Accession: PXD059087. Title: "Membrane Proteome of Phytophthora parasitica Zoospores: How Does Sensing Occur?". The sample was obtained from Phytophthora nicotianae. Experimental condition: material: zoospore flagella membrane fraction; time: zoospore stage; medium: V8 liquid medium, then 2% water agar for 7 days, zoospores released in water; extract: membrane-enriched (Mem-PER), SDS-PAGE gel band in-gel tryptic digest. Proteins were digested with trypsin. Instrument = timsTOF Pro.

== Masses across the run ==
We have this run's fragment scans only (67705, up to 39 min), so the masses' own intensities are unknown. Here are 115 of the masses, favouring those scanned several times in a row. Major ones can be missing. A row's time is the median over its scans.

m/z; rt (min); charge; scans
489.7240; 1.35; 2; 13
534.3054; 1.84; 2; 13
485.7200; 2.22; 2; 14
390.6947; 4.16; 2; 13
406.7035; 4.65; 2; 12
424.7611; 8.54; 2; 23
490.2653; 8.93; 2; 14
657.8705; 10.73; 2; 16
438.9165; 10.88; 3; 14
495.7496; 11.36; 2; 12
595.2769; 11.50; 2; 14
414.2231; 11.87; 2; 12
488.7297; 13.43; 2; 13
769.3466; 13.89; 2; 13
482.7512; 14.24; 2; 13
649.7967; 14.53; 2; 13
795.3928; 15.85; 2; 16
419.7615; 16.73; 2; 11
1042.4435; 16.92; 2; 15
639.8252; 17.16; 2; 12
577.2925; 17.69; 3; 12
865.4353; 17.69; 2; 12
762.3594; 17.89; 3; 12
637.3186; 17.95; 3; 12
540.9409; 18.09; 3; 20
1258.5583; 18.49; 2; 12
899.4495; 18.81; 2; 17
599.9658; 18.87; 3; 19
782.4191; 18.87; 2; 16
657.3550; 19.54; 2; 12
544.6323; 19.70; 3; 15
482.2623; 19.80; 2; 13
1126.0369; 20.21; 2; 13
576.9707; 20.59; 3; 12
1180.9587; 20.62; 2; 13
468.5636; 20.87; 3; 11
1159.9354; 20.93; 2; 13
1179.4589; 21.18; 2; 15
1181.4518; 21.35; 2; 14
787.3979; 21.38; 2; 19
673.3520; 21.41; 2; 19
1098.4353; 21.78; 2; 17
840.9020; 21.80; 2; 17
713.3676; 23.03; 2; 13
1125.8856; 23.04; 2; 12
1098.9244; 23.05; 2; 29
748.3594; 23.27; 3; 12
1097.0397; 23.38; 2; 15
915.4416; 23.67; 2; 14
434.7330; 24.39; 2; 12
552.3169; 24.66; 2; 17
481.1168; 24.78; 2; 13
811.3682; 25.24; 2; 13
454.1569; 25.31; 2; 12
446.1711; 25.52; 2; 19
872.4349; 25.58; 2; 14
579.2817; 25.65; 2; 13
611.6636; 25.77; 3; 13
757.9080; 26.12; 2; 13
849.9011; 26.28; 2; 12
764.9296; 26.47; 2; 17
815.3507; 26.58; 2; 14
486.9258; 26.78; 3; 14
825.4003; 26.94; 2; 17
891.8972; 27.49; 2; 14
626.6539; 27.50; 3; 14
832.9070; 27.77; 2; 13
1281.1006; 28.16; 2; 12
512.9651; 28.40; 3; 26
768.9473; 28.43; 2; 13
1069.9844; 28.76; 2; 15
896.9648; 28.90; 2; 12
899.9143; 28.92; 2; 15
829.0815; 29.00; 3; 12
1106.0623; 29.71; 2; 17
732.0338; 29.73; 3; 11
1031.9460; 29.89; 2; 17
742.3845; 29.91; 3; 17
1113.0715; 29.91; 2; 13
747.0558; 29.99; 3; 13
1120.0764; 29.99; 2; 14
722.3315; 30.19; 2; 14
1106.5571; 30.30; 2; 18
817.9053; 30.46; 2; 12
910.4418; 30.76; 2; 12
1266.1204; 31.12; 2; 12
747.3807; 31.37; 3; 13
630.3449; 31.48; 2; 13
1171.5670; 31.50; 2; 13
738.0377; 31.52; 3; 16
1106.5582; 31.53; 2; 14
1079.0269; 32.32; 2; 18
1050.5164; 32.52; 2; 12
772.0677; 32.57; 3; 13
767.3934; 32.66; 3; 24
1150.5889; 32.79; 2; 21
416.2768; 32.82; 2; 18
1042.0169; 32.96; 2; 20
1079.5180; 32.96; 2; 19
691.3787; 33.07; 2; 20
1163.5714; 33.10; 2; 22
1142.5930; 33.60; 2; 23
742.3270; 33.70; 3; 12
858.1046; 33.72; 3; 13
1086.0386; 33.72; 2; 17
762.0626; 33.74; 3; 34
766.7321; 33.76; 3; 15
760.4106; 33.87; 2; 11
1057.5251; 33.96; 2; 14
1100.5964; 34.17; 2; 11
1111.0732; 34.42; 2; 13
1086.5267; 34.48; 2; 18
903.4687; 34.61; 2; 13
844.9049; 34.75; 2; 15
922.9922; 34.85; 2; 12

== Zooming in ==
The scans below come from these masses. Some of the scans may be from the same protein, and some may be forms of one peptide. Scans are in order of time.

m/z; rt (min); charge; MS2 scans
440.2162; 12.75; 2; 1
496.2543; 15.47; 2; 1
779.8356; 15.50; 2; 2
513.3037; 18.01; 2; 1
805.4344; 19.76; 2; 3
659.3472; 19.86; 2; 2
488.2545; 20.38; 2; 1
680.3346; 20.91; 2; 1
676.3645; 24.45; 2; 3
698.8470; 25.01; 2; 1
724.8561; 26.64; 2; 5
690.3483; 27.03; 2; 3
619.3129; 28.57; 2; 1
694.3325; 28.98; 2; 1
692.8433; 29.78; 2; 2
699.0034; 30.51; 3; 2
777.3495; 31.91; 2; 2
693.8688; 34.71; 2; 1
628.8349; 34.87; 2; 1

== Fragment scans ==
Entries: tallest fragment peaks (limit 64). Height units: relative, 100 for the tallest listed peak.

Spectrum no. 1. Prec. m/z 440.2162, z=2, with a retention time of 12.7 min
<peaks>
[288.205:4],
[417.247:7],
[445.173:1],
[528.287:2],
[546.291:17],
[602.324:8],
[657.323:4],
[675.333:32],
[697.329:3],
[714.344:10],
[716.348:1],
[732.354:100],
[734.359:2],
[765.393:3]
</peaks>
What each peak is:
- 288.205: y2+ +IR
- 417.247: y3+ +E
- 546.291: y4+ +E
- 675.333: y5+ +E
- 732.354: y6+ +G
- 657.323: y5-H2O+
- 714.344: y6-H2O+
- 445.173: b4-H2O+
Plausible peptides:
1. FGEEEIR (prob. 99%)
Source protein: non-specific serine/threonine protein kinase (AM587_10014038, A0A0W8CLA8)

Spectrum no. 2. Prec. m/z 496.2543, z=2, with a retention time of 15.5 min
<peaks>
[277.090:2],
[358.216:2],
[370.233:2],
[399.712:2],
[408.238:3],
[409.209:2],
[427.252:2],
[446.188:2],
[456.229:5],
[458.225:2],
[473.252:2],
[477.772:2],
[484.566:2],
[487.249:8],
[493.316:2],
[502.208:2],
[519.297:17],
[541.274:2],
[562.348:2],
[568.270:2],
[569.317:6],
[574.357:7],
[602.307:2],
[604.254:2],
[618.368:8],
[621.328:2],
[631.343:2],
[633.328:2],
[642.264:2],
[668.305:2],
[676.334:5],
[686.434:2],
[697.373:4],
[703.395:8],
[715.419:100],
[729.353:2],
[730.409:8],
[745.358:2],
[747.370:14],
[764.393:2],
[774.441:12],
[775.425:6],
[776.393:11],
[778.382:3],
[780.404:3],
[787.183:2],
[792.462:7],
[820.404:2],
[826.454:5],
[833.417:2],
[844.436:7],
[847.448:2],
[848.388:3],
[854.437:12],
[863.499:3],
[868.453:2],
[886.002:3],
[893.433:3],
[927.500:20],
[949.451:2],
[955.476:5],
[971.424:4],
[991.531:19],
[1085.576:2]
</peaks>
What each peak is:
- 519.297: y4+
- 618.368: y5+ +V
- 715.419: y6+ +P
- 358.216: y6++
- 277.090: b2+ +M[+15.9949]E
- 604.254: b5+ +PVM
- 826.454: y7-H2O+
- 409.209: b4-CH4SO+
- 487.249: prec-H2O++
- 456.229: internal PVMQ
- 569.317: internal PVMQL
Plausible peptides:
1. M[+15.9949]EPVMQLK (prob. 90%)
Source protein: Uncharacterized protein (L917_15235, W2KIY7)

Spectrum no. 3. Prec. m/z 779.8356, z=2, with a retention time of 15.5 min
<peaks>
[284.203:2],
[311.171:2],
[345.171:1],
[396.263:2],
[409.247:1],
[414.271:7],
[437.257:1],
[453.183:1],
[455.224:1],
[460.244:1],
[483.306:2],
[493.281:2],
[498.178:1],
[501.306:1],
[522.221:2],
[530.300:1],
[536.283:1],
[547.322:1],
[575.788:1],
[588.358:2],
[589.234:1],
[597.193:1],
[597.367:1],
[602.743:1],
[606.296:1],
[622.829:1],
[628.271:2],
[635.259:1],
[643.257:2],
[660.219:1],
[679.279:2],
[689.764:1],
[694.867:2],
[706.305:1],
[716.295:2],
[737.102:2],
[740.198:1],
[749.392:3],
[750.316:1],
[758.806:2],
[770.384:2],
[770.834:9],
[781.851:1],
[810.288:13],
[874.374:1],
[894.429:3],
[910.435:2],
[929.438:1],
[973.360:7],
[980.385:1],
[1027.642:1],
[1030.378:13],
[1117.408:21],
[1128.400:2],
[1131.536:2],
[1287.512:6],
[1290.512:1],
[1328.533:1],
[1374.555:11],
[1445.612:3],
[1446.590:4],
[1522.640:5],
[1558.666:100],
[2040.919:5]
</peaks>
What each peak is:
- 810.288: y6+
- 973.360: y7+ +Y
- 1030.378: y8+ +G
- 1117.408: y9+ +S
- 1287.512: y11+ +GL
- 1374.555: y12+ +S
- 1445.612: y13+ +A
- 749.392: b8+
- 635.259: y11-H2O++
- 311.171: b4-H2O+
- 770.834: prec-H2O++
- 1558.666: prec+
Plausible peptides:
1. IASGLSGYC[+57.0215]EC[+57.0215]EGR (prob. 90%)
Source protein: Stromal cell-derived factor 2 (AM587_10014949, W2MMW9)

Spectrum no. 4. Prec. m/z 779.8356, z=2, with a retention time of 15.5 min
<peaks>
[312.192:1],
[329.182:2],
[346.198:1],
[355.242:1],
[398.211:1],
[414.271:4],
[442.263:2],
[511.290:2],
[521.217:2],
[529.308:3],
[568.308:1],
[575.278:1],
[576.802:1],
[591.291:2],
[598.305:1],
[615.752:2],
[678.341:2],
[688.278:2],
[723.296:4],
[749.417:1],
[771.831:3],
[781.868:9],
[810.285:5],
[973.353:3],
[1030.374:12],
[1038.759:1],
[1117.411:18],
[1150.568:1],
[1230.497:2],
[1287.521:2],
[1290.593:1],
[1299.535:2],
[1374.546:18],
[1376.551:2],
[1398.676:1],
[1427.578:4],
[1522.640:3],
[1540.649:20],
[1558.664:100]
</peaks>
The same precursor as scan 3 and at about the same time. Recurring here: scan 3's y6+, y7+, y8+, y9+, y11+ and y12+.
What each peak is:
- 521.217: y4+
- 810.285: y6+ +C[+57.0215]E
- 973.353: y7+ +Y
- 1030.374: y8+ +G
- 1117.411: y9+ +S
- 1230.497: y10+ +L
- 615.752: y10++
- 1287.521: y11+ +G
- 1374.546: y12+ +S
- 723.296: y13++ +A
- 329.182: b4+
- 442.263: b5+ +L
- 529.308: b6+ +S
- 1427.578: y13-H2O+
- 511.290: b6-H2O+
- 568.308: b7-H2O+
- 414.271: a5+
- 1558.664: prec+
Plausible peptides:
1. IASGLSGYC[+57.0215]EC[+57.0215]EGR (prob. 99%)
Source protein: Stromal cell-derived factor 2 (AM587_10014949, W2MMW9)

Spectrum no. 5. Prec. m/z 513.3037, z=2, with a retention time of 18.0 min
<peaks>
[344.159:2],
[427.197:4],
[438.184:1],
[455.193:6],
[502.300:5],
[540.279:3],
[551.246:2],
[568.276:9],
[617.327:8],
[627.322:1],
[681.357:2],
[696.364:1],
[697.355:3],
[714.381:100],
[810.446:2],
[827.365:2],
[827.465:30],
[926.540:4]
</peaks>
What each peak is:
- 502.300: y4+
- 617.327: y5+ +D
- 714.381: y6+ +P
- 827.465: y7+ +I
- 926.540: y8+ +V
- 696.364: y6-H2O+
- 697.355: y6-NH3+
- 810.446: y7-NH3+
- 455.193: internal PDNQ
- 568.276: internal PDNQL
Plausible peptides:
1. VVIPDNQLK (prob. 99%)
Source protein: Uncharacterized protein (L917_15235, W2KIY7)

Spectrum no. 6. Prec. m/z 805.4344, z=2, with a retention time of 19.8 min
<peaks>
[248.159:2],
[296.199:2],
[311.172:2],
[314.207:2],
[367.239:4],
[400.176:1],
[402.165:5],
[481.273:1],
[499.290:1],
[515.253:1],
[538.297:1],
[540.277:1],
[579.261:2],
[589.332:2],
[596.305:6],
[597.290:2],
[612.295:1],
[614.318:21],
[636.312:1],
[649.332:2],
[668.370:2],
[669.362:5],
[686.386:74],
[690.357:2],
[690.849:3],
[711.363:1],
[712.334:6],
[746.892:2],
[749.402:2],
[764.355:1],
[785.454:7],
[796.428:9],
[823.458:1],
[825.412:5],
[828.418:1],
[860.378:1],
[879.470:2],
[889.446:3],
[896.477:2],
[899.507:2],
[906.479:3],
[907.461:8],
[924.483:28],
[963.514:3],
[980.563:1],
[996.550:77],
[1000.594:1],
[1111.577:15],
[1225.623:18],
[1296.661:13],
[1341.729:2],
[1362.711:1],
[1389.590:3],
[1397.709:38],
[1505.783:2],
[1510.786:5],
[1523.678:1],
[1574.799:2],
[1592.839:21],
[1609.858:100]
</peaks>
What each peak is:
- 248.159: y2+ +TK
- 589.332: y5+ +NNI
- 686.386: y6+ +P
- 785.454: y7+ +V
- 899.507: y8+ +N
- 996.550: y9+ +P
- 1111.577: y10+ +D
- 1225.623: y11+ +N
- 1296.661: y12+ +A
- 1397.709: y13+ +T
- 1510.786: y14+ +L
- 314.207: b3+ +VLT
- 499.290: b5+ +AN
- 614.318: b6+ +D
- 711.363: b7+ +P
- 825.412: b8+ +N
- 924.483: b9+ +V
- 1362.711: b13+
- 668.370: y6-H2O+
- 669.362: y6-NH3+
- 690.357: y13-H2O++
- 690.849: y13-NH3++
- 746.892: y14-H2O++
- 296.199: b3-H2O+
- 367.239: b4-H2O+
- 481.273: b5-H2O+
- 596.305: b6-H2O+
- 597.290: b6-NH3+
- 906.479: b9-H2O+
- 907.461: b9-NH3+
- 796.428: prec-H2O++
- 1609.858: prec+
- 311.172: internal PNV
- 402.165: internal TAND
- 540.277: internal PNNIT
- 636.312: internal PNVPNN
Plausible peptides:
1. VLTANDPNVPNNITK (prob. 99%)
Source protein: Uncharacterized protein (L917_15235, W2KIY7)

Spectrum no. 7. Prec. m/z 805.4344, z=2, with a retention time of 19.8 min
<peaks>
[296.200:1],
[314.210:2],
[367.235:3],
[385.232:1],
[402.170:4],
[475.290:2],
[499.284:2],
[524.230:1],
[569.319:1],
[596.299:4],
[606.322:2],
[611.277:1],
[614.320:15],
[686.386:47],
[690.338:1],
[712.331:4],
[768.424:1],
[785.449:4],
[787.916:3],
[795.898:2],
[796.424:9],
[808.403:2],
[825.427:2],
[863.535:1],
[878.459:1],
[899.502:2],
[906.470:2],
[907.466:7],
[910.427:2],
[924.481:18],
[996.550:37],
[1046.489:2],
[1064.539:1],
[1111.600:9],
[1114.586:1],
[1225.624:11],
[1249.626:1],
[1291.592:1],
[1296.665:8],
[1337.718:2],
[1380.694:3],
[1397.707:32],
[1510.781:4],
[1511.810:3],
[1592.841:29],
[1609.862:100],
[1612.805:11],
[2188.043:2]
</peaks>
Same precursor as scan 6 and at about the same time. Recurring here: scan 6's y6+, y7+, y8+, y9+, y11+, y12+, y13+ and y14+.
What each peak is:
- 475.290: y4+
- 686.386: y6+ +PN
- 785.449: y7+ +V
- 899.502: y8+ +N
- 996.550: y9+ +P
- 1225.624: y11+ +ND
- 1296.665: y12+ +A
- 1397.707: y13+ +T
- 1510.781: y14+ +L
- 314.210: b3+ +VLT
- 499.284: b5+ +AN
- 614.320: b6+ +D
- 924.481: b9+ +PNV
- 1249.626: b12+ +PNN
- 768.424: y7-NH3+
- 1380.694: y13-NH3+
- 296.200: b3-H2O+
- 367.235: b4-H2O+
- 596.299: b6-H2O+
- 906.470: b9-H2O+
- 907.466: b9-NH3+
- 796.424: prec-H2O++
- 1609.862: prec+
Plausible peptides:
1. VLTANDPNVPNNITK (prob. 99%)
Source protein: Uncharacterized protein (L917_15235, W2KIY7)

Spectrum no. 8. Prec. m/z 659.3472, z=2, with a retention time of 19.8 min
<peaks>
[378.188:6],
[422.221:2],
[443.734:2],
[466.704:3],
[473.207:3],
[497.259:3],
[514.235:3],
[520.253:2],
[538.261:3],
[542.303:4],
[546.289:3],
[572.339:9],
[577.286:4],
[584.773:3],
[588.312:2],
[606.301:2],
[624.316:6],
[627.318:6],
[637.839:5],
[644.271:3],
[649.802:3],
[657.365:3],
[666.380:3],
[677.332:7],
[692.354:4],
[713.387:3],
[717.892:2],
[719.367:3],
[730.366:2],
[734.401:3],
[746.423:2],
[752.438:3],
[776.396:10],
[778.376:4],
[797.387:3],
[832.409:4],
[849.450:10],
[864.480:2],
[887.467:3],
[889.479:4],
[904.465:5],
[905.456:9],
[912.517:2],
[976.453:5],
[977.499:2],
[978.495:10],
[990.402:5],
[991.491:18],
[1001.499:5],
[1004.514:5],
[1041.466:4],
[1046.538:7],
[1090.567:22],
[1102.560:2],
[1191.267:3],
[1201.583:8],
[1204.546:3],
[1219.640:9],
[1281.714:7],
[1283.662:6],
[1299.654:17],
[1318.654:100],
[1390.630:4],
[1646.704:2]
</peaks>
What each peak is:
- 378.188: y3+ +C[+57.0215]AK
- 606.301: y5+ +DI
- 677.332: y6+ +A
- 776.396: y7+ +V
- 904.465: y8+ +Q
- 991.491: y9+ +S
- 1090.567: y10+ +V
- 542.303: b5+
- 443.734: y8-H2O++
- 1201.583: y11-NH3+
Plausible peptides:
1. VQVSQVADIC[+57.0215]AK (prob. 99%)
Source protein: Radial spoke head 10 B (AM588_10006236, A0A0W8D7E1)

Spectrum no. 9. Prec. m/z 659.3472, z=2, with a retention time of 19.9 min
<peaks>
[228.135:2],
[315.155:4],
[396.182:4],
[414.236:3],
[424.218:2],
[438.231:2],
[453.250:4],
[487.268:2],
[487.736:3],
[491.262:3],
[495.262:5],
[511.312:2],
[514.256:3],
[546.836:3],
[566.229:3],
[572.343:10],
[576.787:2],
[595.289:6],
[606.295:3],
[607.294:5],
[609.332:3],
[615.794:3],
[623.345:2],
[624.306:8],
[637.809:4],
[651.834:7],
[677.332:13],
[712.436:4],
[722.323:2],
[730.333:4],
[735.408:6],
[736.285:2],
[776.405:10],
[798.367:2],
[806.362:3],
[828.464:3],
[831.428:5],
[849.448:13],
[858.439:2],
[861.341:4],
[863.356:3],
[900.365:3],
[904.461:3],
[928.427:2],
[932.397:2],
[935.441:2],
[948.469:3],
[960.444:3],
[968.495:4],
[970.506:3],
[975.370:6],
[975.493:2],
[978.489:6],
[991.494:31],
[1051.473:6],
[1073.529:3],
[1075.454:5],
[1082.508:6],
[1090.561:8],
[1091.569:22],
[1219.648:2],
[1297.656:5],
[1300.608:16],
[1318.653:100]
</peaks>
Same precursor as scan 8 and at about the same time. Recurring here: that scan's y5+, y6+, y7+, y8+, y9+ and y10+.
What each peak is:
- 491.262: y4+
- 606.295: y5+ +D
- 677.332: y6+ +A
- 776.405: y7+ +V
- 904.461: y8+ +Q
- 991.494: y9+ +S
- 1090.561: y10+ +V
- 228.135: b2+ +VQ
- 414.236: b4+ +VS
- 487.736: y9-NH3++
- 1073.529: y10-NH3+
Plausible peptides:
1. VQVSQVADIC[+57.0215]AK (prob. 99%)
Source protein: Radial spoke head 10 B (AM588_10006236, A0A0W8D7E1)

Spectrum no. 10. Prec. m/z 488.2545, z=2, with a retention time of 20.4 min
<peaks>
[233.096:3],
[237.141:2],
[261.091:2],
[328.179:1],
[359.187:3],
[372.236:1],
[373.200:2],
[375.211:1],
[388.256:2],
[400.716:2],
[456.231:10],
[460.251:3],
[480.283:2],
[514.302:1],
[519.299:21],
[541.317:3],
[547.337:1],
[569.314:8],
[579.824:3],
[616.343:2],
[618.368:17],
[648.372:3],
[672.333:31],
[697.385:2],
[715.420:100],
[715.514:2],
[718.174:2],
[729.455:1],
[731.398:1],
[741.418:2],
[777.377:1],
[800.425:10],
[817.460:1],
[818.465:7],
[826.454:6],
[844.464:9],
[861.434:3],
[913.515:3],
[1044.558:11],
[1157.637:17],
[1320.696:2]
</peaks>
Against scan 2, this peptide measures about 16.00 Da lighter. Recurring here: that scan's y4+, y5+ and y6+. Moved by the same mass: that scan's b2+ to 261.091.
What each peak is:
- 388.256: y3+ +QLK
- 519.299: y4+ +M
- 618.368: y5+ +V
- 715.420: y6+ +P
- 844.464: y7+ +E
- 261.091: b2+ +ME
- 826.454: y7-H2O+
- 233.096: a2+
- 456.231: internal PVMQ
- 569.314: internal PVMQL
Plausible peptides:
1. MEPVMQLK (prob. 99%)
Source protein: Uncharacterized protein (L917_15235, W2KIY7)

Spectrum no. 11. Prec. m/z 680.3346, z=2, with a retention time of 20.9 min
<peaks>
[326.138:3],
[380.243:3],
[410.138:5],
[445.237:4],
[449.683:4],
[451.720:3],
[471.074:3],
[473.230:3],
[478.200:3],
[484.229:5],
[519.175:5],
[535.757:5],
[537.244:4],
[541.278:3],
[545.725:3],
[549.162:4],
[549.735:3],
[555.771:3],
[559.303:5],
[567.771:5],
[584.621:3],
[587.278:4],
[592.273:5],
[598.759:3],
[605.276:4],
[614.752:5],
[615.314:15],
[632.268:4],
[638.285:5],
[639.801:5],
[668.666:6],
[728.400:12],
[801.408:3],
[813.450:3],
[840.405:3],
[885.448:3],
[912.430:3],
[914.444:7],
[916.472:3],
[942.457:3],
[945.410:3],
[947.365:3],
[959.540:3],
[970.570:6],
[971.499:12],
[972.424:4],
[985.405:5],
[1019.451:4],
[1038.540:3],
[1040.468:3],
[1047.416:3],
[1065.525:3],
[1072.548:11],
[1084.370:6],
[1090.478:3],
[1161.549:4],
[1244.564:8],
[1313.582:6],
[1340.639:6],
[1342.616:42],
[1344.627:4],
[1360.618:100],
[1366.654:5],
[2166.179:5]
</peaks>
What each peak is:
- 615.314: y6+
- 728.400: y7+ +L
- 971.499: y9+ +GW
- 1072.548: y10+ +T
- 632.268: b6+
Plausible peptides:
1. ASETGWLEANPGK (prob. 75%)
2. none of these (prob. 25%)
Source protein: cysteine--tRNA ligase (L914_10954, W2N500), if the peptide is right

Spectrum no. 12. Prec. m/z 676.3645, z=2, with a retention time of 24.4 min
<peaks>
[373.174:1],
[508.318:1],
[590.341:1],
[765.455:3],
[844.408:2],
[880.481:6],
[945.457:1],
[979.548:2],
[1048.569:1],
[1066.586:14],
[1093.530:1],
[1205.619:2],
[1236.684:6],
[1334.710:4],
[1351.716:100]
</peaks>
What each peak is:
- 508.318: y4+
- 765.455: y6+ +KE
- 880.481: y7+ +D
- 979.548: y8+ +V
- 1066.586: y9+ +S
- 590.341: y10++ +I
- 1236.684: y11+ +G
- 373.174: b4+
- 844.408: b8+
- 945.457: b9+ +T
- 1205.619: b11+ +FL
- 1048.569: y9-H2O+
- 1351.716: prec+
Plausible peptides:
1. DGISVDKETFLK (prob. 99%)
Source protein: non-specific serine/threonine protein kinase (AM587_10014038, A0A0W8CLA8)

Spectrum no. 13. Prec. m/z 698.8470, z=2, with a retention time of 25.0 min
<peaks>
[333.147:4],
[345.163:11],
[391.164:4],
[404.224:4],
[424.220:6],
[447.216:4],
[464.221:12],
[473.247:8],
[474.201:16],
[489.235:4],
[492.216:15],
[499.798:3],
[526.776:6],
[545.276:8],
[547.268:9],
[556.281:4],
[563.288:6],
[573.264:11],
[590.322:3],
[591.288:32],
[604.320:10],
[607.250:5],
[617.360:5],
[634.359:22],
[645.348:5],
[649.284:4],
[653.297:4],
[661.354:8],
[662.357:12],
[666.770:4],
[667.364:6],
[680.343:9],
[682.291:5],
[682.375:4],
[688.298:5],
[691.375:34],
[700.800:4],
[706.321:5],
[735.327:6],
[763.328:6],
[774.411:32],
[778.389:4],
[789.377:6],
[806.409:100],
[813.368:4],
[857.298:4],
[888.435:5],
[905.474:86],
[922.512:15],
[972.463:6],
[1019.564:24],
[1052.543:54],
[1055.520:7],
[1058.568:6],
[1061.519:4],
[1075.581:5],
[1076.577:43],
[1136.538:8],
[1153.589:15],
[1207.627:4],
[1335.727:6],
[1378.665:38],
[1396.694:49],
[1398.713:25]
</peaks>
What each peak is:
- 424.220: y3+ +YNK
- 634.359: y5+ +PL
- 691.375: y6+ +G
- 806.409: y7+ +D
- 905.474: y8+ +V
- 1052.543: y9+ +F
- 526.776: y9++
- 1153.589: y10+ +T
- 492.216: b5+
- 591.288: b6+ +V
- 763.328: b8+ +DG
- 1136.538: b11+ +PLY
- 789.377: y7-NH3+
- 474.201: b5-H2O+
- 573.264: b6-H2O+
- 688.298: b7-H2O+
- 563.288: a6+
Plausible peptides:
1. GGETFVDGPLYNK (prob. 99%)
Source protein: Nuclear migration protein nudC (AM587_10002835, W2KI81)

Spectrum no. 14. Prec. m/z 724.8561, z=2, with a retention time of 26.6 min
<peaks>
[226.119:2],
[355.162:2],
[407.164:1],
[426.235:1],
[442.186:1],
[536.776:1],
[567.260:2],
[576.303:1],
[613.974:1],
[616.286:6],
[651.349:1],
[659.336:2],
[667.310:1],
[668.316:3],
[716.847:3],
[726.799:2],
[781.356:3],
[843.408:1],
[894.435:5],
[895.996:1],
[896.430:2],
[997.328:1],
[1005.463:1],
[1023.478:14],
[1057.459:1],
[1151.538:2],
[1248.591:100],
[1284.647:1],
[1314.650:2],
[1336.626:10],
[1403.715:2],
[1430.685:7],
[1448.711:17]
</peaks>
What each peak is:
- 667.310: y5+
- 781.356: y6+ +N
- 894.435: y7+ +L
- 1023.478: y8+ +E
- 1151.538: y9+ +Q
- 1248.591: y10+ +P
- 668.316: y11++ +S
- 426.235: b4+
- 1005.463: y8-H2O+
- 616.286: y10-NH3++
- 1448.711: prec+
- 226.119: internal PQ
- 355.162: internal PQE
Plausible peptides:
1. LSPQELNEEFSR (prob. 99%)
Source protein: Uncharacterized protein (L917_15235, W2KIY7)

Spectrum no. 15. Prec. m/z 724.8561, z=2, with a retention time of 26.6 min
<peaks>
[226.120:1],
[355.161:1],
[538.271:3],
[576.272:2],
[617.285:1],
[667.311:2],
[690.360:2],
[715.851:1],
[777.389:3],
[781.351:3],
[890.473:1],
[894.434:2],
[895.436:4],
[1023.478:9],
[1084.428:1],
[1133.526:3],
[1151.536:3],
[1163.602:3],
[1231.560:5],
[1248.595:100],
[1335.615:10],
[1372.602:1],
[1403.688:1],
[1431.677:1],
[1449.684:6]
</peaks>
The same precursor as scan 14 and at about the same time. Recurring here: that scan's y5+, y6+, y7+, y8+, y9+ and y10+.
What each peak is:
- 667.311: y5+
- 781.351: y6+ +N
- 894.434: y7+ +L
- 1023.478: y8+ +E
- 1151.536: y9+ +Q
- 576.272: y9++
- 1248.595: y10+ +P
- 1335.615: y11+ +S
- 1133.526: y9-H2O+
- 1231.560: y10-NH3+
- 715.851: prec-H2O++
- 226.120: internal PQ
- 355.161: internal PQE
Plausible peptides:
1. LSPQELNEEFSR (prob. 99%)
Source protein: Uncharacterized protein (L917_15235, W2KIY7)

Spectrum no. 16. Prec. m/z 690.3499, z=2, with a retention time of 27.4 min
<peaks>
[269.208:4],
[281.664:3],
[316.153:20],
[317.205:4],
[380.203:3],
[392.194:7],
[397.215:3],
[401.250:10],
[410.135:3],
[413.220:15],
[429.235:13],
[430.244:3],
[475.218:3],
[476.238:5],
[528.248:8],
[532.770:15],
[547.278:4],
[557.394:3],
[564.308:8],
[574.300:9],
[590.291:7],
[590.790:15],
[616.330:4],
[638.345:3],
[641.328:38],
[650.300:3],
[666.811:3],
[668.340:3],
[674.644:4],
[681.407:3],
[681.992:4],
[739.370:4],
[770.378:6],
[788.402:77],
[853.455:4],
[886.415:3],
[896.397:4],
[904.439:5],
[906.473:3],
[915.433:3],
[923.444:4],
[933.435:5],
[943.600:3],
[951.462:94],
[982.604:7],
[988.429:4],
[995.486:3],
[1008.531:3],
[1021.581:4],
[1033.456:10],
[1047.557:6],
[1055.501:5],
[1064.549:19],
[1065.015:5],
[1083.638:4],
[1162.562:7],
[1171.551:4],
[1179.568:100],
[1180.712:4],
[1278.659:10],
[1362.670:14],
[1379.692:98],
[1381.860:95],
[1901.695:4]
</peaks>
What each peak is:
- 413.220: y3+ +HEK
- 528.248: y4+ +D
- 641.328: y5+ +I
- 788.402: y6+ +F
- 951.462: y7+ +Y
- 476.238: y7++
- 1064.549: y8+ +L
- 532.770: y8++
- 1179.568: y9+ +D
- 590.291: y9++
- 1278.659: y10+ +V
- 316.153: b3+ +TVD
- 429.235: b4+ +L
- 739.370: b6+ +YF
- 770.378: y6-H2O+
- 933.435: y7-H2O+
- 1162.562: y9-NH3+
- 574.300: b5-H2O+
- 1379.692: prec+
Plausible peptides:
1. TVDLYFIDHEK (prob. 99%)
Source protein: catechol O-methyltransferase (AM587_10006320, A0A0W8BZW4)

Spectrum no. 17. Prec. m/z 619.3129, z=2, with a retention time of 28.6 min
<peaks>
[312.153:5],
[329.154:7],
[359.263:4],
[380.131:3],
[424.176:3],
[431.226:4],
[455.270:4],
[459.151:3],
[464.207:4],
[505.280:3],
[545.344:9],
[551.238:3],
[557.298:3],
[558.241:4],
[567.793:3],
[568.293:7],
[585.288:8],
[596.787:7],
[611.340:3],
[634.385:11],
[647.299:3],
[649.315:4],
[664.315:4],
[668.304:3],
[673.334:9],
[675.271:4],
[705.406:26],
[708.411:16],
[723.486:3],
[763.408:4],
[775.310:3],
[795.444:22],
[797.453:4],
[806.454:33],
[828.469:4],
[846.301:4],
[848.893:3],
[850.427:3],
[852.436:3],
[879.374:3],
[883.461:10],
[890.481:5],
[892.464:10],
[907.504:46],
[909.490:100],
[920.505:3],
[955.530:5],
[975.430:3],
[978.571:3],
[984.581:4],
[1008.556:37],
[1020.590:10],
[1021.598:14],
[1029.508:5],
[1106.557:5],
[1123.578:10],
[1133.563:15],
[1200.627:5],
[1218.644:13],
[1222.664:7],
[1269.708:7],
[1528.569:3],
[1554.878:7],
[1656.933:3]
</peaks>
What each peak is:
- 359.263: y3+ +LVK
- 545.344: y4+ +W
- 708.411: y5+ +Y
- 795.444: y6+ +S
- 909.490: y7+ +N
- 1008.556: y8+ +V
- 1123.578: y9+ +D
- 879.374: b7+
- 892.464: y7-NH3+
- 1106.557: y9-NH3+
- 675.271: b6-H2O+
- 975.430: b8-NH3+
Plausible peptides:
1. NDVNSYWLVK (prob. 99%)
Source protein: Stromal cell-derived factor 2 (AM587_10014949, W2MMW9)

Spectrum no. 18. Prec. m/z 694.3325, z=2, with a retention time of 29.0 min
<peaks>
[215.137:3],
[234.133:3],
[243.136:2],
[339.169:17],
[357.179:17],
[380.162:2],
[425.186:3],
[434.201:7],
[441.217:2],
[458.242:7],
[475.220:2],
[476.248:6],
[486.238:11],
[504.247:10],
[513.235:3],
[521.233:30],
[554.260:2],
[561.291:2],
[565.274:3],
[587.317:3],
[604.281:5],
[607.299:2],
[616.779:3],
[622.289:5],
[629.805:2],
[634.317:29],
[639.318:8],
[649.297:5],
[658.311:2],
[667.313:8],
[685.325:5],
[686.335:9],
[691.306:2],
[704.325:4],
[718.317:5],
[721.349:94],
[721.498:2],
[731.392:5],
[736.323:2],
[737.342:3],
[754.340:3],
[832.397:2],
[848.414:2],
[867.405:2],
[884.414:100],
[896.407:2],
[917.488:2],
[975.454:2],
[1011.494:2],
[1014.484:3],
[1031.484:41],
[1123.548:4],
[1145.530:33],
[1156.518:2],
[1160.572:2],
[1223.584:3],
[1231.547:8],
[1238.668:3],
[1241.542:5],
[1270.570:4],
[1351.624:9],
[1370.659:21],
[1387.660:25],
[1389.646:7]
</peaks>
What each peak is:
- 434.201: y4+
- 521.233: y5+ +S
- 634.317: y6+ +I
- 721.349: y7+ +S
- 884.414: y8+ +Y
- 1031.484: y9+ +F
- 1145.530: y10+ +N
- 629.805: y11++ +L
- 243.136: b2+ +EL
- 357.179: b3+ +N
- 504.247: b4+ +F
- 667.313: b5+ +Y
- 754.340: b6+ +S
- 1156.518: b10+
- 704.325: y7-NH3+
- 339.169: b3-H2O+
- 486.238: b4-H2O+
- 649.297: b5-H2O+
- 215.137: a2+
- 639.318: a5+
- 685.325: prec-H2O++
- 1387.660: prec+
- 425.186: internal NFY
Plausible peptides:
1. ELNFYSISSDGR (prob. 99%)
Source protein: Uncharacterized protein (L917_15235, W2KIY7)

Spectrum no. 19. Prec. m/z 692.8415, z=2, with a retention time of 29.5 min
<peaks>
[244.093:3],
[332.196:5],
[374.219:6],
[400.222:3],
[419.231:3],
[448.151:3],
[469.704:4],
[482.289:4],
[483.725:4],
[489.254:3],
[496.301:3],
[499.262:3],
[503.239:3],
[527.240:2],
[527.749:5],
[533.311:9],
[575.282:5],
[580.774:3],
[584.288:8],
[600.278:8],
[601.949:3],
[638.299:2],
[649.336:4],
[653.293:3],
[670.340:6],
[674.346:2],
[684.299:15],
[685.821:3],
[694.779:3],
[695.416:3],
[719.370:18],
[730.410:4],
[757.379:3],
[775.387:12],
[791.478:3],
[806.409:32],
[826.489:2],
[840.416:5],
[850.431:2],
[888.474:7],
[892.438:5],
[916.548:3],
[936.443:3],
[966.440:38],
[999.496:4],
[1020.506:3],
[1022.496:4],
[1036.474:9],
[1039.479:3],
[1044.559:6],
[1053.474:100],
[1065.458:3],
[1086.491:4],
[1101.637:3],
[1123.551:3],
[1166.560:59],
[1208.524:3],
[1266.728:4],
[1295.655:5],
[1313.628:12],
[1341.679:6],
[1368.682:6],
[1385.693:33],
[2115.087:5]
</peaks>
What each peak is:
- 533.311: y4+
- 719.370: y6+ +AD
- 806.409: y7+ +S
- 966.440: y8+ +C[+57.0215]
- 483.725: y8++
- 1053.474: y9+ +S
- 527.240: y9++
- 1166.560: y10+ +L
- 1313.628: y11+ +F
- 332.196: b3+ +AFL
- 419.231: b4+ +S
Plausible peptides:
1. AFLSC[+57.0215]SADWTVK (prob. 90%)
Source protein: Uncharacterized protein (L917_15235, W2KIY7)

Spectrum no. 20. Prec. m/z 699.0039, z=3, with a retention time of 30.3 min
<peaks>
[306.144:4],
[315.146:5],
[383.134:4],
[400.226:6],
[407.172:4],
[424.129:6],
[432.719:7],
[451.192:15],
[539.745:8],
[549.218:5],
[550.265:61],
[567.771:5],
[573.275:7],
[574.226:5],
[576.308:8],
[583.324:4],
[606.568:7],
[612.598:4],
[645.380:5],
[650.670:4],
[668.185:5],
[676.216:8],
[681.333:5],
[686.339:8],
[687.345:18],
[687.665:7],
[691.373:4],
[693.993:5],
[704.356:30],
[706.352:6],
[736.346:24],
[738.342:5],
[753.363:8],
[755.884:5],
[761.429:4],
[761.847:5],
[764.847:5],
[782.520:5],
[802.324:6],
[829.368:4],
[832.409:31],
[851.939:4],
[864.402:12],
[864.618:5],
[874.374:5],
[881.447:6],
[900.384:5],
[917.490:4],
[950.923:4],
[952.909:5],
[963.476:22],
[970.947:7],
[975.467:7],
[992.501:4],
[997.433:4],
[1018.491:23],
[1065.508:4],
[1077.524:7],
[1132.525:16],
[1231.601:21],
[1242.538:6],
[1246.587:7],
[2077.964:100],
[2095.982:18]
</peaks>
What each peak is:
- 704.356: y6+
- 832.409: y7+ +Q
- 1018.491: y8+ +W
- 1132.525: y9+ +N
- 1231.601: y10+ +V
- 451.192: b4+
- 550.265: b5+ +V
- 736.346: b6+ +W
- 864.402: b7+ +Q
- 963.476: b8+ +V
- 1077.524: b9+ +N
- 686.339: y6-H2O+
- 970.947: y16-NH3++
- 1246.587: b10-NH3+
- 874.374: b14-NH3++
- 315.146: internal WQ
Plausible peptides:
1. HTDPVWQVNWQEEDLAK (prob. 99%)
Source protein: Uncharacterized protein (L917_15235, W2KIY7)

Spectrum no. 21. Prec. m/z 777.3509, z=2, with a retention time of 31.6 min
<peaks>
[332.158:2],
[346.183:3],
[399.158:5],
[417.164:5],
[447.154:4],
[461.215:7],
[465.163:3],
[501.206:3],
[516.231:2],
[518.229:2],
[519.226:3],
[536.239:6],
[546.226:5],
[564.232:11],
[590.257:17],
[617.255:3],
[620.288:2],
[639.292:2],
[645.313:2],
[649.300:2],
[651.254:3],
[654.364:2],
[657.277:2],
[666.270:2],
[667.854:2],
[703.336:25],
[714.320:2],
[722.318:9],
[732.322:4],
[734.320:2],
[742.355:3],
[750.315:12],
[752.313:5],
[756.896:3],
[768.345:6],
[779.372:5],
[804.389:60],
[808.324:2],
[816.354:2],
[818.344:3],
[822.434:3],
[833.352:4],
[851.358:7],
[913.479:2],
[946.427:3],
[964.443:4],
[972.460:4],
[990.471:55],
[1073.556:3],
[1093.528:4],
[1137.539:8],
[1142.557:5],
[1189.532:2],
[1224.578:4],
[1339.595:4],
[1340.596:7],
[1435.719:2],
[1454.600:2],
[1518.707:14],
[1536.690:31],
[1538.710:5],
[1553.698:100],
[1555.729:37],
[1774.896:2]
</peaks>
What each peak is:
- 346.183: y3+ +GNR
- 461.215: y4+ +D
- 590.257: y5+ +E
- 703.336: y6+ +L
- 804.389: y7+ +T
- 990.471: y8+ +W
- 1137.539: y9+ +F
- 1224.578: y10+ +S
- 1339.595: y11+ +D
- 417.164: b4+
- 564.232: b5+ +F
- 750.315: b6+ +W
- 851.358: b7+ +T
- 964.443: b8+ +L
- 972.460: y8-H2O+
- 399.158: b4-H2O+
- 546.226: b5-H2O+
- 833.352: b7-H2O+
- 946.427: b8-H2O+
- 536.239: a5+
- 722.318: a6+
- 768.345: prec-H2O++
- 1553.698: prec+
- 465.163: internal DDSF
Plausible peptides:
1. VDDSFWTLEDGNR (prob. 99%)
Source protein: Nuclear migration protein nudC (AM587_10002835, W2KI81)

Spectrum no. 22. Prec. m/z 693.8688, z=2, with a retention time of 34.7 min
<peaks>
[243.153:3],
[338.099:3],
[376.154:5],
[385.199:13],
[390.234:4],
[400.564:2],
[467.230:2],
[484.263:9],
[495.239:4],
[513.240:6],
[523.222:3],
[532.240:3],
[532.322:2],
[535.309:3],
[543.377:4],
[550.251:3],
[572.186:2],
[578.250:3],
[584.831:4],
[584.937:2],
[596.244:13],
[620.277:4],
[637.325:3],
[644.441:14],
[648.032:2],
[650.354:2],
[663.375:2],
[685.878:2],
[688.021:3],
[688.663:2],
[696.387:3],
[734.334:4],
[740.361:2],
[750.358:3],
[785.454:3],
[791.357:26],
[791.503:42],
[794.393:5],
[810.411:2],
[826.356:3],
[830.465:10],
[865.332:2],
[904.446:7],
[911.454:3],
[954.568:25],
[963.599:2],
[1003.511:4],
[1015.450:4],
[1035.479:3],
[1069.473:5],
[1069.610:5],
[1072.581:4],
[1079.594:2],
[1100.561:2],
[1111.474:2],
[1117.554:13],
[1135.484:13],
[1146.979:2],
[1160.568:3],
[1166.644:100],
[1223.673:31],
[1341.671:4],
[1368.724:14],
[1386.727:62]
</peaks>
What each peak is:
- 543.377: y5+
- 644.441: y6+ +T
- 791.503: y7+ +F
- 954.568: y8+ +Y
- 1069.610: y9+ +D
- 535.309: y9++
- 1166.644: y10+ +P
- 1223.673: y11+ +G
- 596.244: b5+
- 826.356: b7-H2O+
- 376.154: internal PDY
- 523.222: internal PDYF
Plausible peptides:
1. YGPDYFTVAIIK (prob. 99%)
Source protein: PX domain-containing protein (AM587_10006022, W2G4J4)

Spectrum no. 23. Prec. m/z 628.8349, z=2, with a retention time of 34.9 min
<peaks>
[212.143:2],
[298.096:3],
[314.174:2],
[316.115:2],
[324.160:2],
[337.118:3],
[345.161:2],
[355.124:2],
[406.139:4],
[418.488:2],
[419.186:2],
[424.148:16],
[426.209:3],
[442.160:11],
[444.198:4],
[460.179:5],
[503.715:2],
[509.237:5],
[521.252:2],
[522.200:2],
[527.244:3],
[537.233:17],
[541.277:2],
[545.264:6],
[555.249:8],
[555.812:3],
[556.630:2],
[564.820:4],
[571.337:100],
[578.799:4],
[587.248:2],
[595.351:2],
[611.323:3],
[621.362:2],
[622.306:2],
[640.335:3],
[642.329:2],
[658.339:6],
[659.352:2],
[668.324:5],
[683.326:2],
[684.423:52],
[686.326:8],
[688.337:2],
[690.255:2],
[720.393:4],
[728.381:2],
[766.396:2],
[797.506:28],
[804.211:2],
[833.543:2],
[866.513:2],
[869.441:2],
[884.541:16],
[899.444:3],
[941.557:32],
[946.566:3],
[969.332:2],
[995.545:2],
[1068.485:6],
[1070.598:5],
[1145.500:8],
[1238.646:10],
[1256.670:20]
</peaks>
What each peak is:
- 571.337: y4+
- 684.423: y5+ +L
- 797.506: y6+ +L
- 884.541: y7+ +S
- 941.557: y8+ +G
- 1070.598: y9+ +E
- 316.115: b3+ +EGE
- 686.326: b7+
- 866.513: y7-H2O+
- 355.124: b4-H2O+
- 442.160: b5-H2O+
- 555.249: b6-H2O+
- 668.324: b7-H2O+
- 658.339: a7+
- 1256.670: prec+
Plausible peptides:
1. EGEGSLLPLWR (prob. 99%)
Source protein: Uncharacterized protein (L917_15235, W2KIY7)

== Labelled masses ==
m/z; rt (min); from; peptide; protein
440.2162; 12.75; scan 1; FGEEEIR; non-specific serine/threonine protein kinase (A0A0W8CLA8)
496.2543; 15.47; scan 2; M[+15.9949]EPVMQLK; Uncharacterized protein (W2KIY7)
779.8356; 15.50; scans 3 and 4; IASGLSGYC[+57.0215]EC[+57.0215]EGR; Stromal cell-derived factor 2 (W2MMW9)
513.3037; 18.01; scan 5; VVIPDNQLK; Uncharacterized protein (W2KIY7)
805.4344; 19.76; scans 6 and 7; VLTANDPNVPNNITK; Uncharacterized protein (W2KIY7)
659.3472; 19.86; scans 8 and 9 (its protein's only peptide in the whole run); VQVSQVADIC[+57.0215]AK; Radial spoke head 10 B (A0A0W8D7E1) (rests on one peptide)
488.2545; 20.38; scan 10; MEPVMQLK; Uncharacterized protein (W2KIY7)
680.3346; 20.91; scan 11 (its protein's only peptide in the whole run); ASETGWLEANPGK (uncertain); cysteine--tRNA ligase (W2N500), if the peptide is right (rests on one peptide)
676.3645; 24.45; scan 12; DGISVDKETFLK; non-specific serine/threonine protein kinase (A0A0W8CLA8)
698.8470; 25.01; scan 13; GGETFVDGPLYNK; Nuclear migration protein nudC (W2KI81)
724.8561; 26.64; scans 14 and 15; LSPQELNEEFSR; Uncharacterized protein (W2KIY7)
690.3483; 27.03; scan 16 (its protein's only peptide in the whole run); TVDLYFIDHEK; catechol O-methyltransferase (A0A0W8BZW4) (rests on one peptide)
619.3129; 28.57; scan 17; NDVNSYWLVK; Stromal cell-derived factor 2 (W2MMW9)
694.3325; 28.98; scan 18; ELNFYSISSDGR; Uncharacterized protein (W2KIY7)
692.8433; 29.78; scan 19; AFLSC[+57.0215]SADWTVK; Uncharacterized protein (W2KIY7)
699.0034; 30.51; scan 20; HTDPVWQVNWQEEDLAK; Uncharacterized protein (W2KIY7)
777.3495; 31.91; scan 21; VDDSFWTLEDGNR; Nuclear migration protein nudC (W2KI81)
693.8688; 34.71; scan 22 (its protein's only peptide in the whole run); YGPDYFTVAIIK; PX domain-containing protein (W2G4J4) (rests on one peptide)
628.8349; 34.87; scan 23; EGEGSLLPLWR; Uncharacterized protein (W2KIY7)

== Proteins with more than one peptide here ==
- Scans 1 and 12: 2 peptides of non-specific serine/threonine protein kinase (AM587_10014038, A0A0W8CLA8). These scans cover residues 26-32 and 46-57 of its 754 residues.
- Scans 2, 5, 6, 7, 10, 14, 15, 18, 19, 20 and 23: 8 peptides of Uncharacterized protein (L917_15235, W2KIY7). These scans cover residues 76-111, 344-354, 461-489, 502-509 and 585-596 of its 750 residues.
- Scans 3, 4 and 17: 2 peptides of Stromal cell-derived factor 2 (AM587_10014949, W2MMW9). These scans cover residues 50-63 and 139-148 of its 295 residues.
- Scans 13 and 21: 2 peptides of Nuclear migration protein nudC (AM587_10002835, W2KI81). These scans cover residues 189-201 and 204-216 of its 307 residues.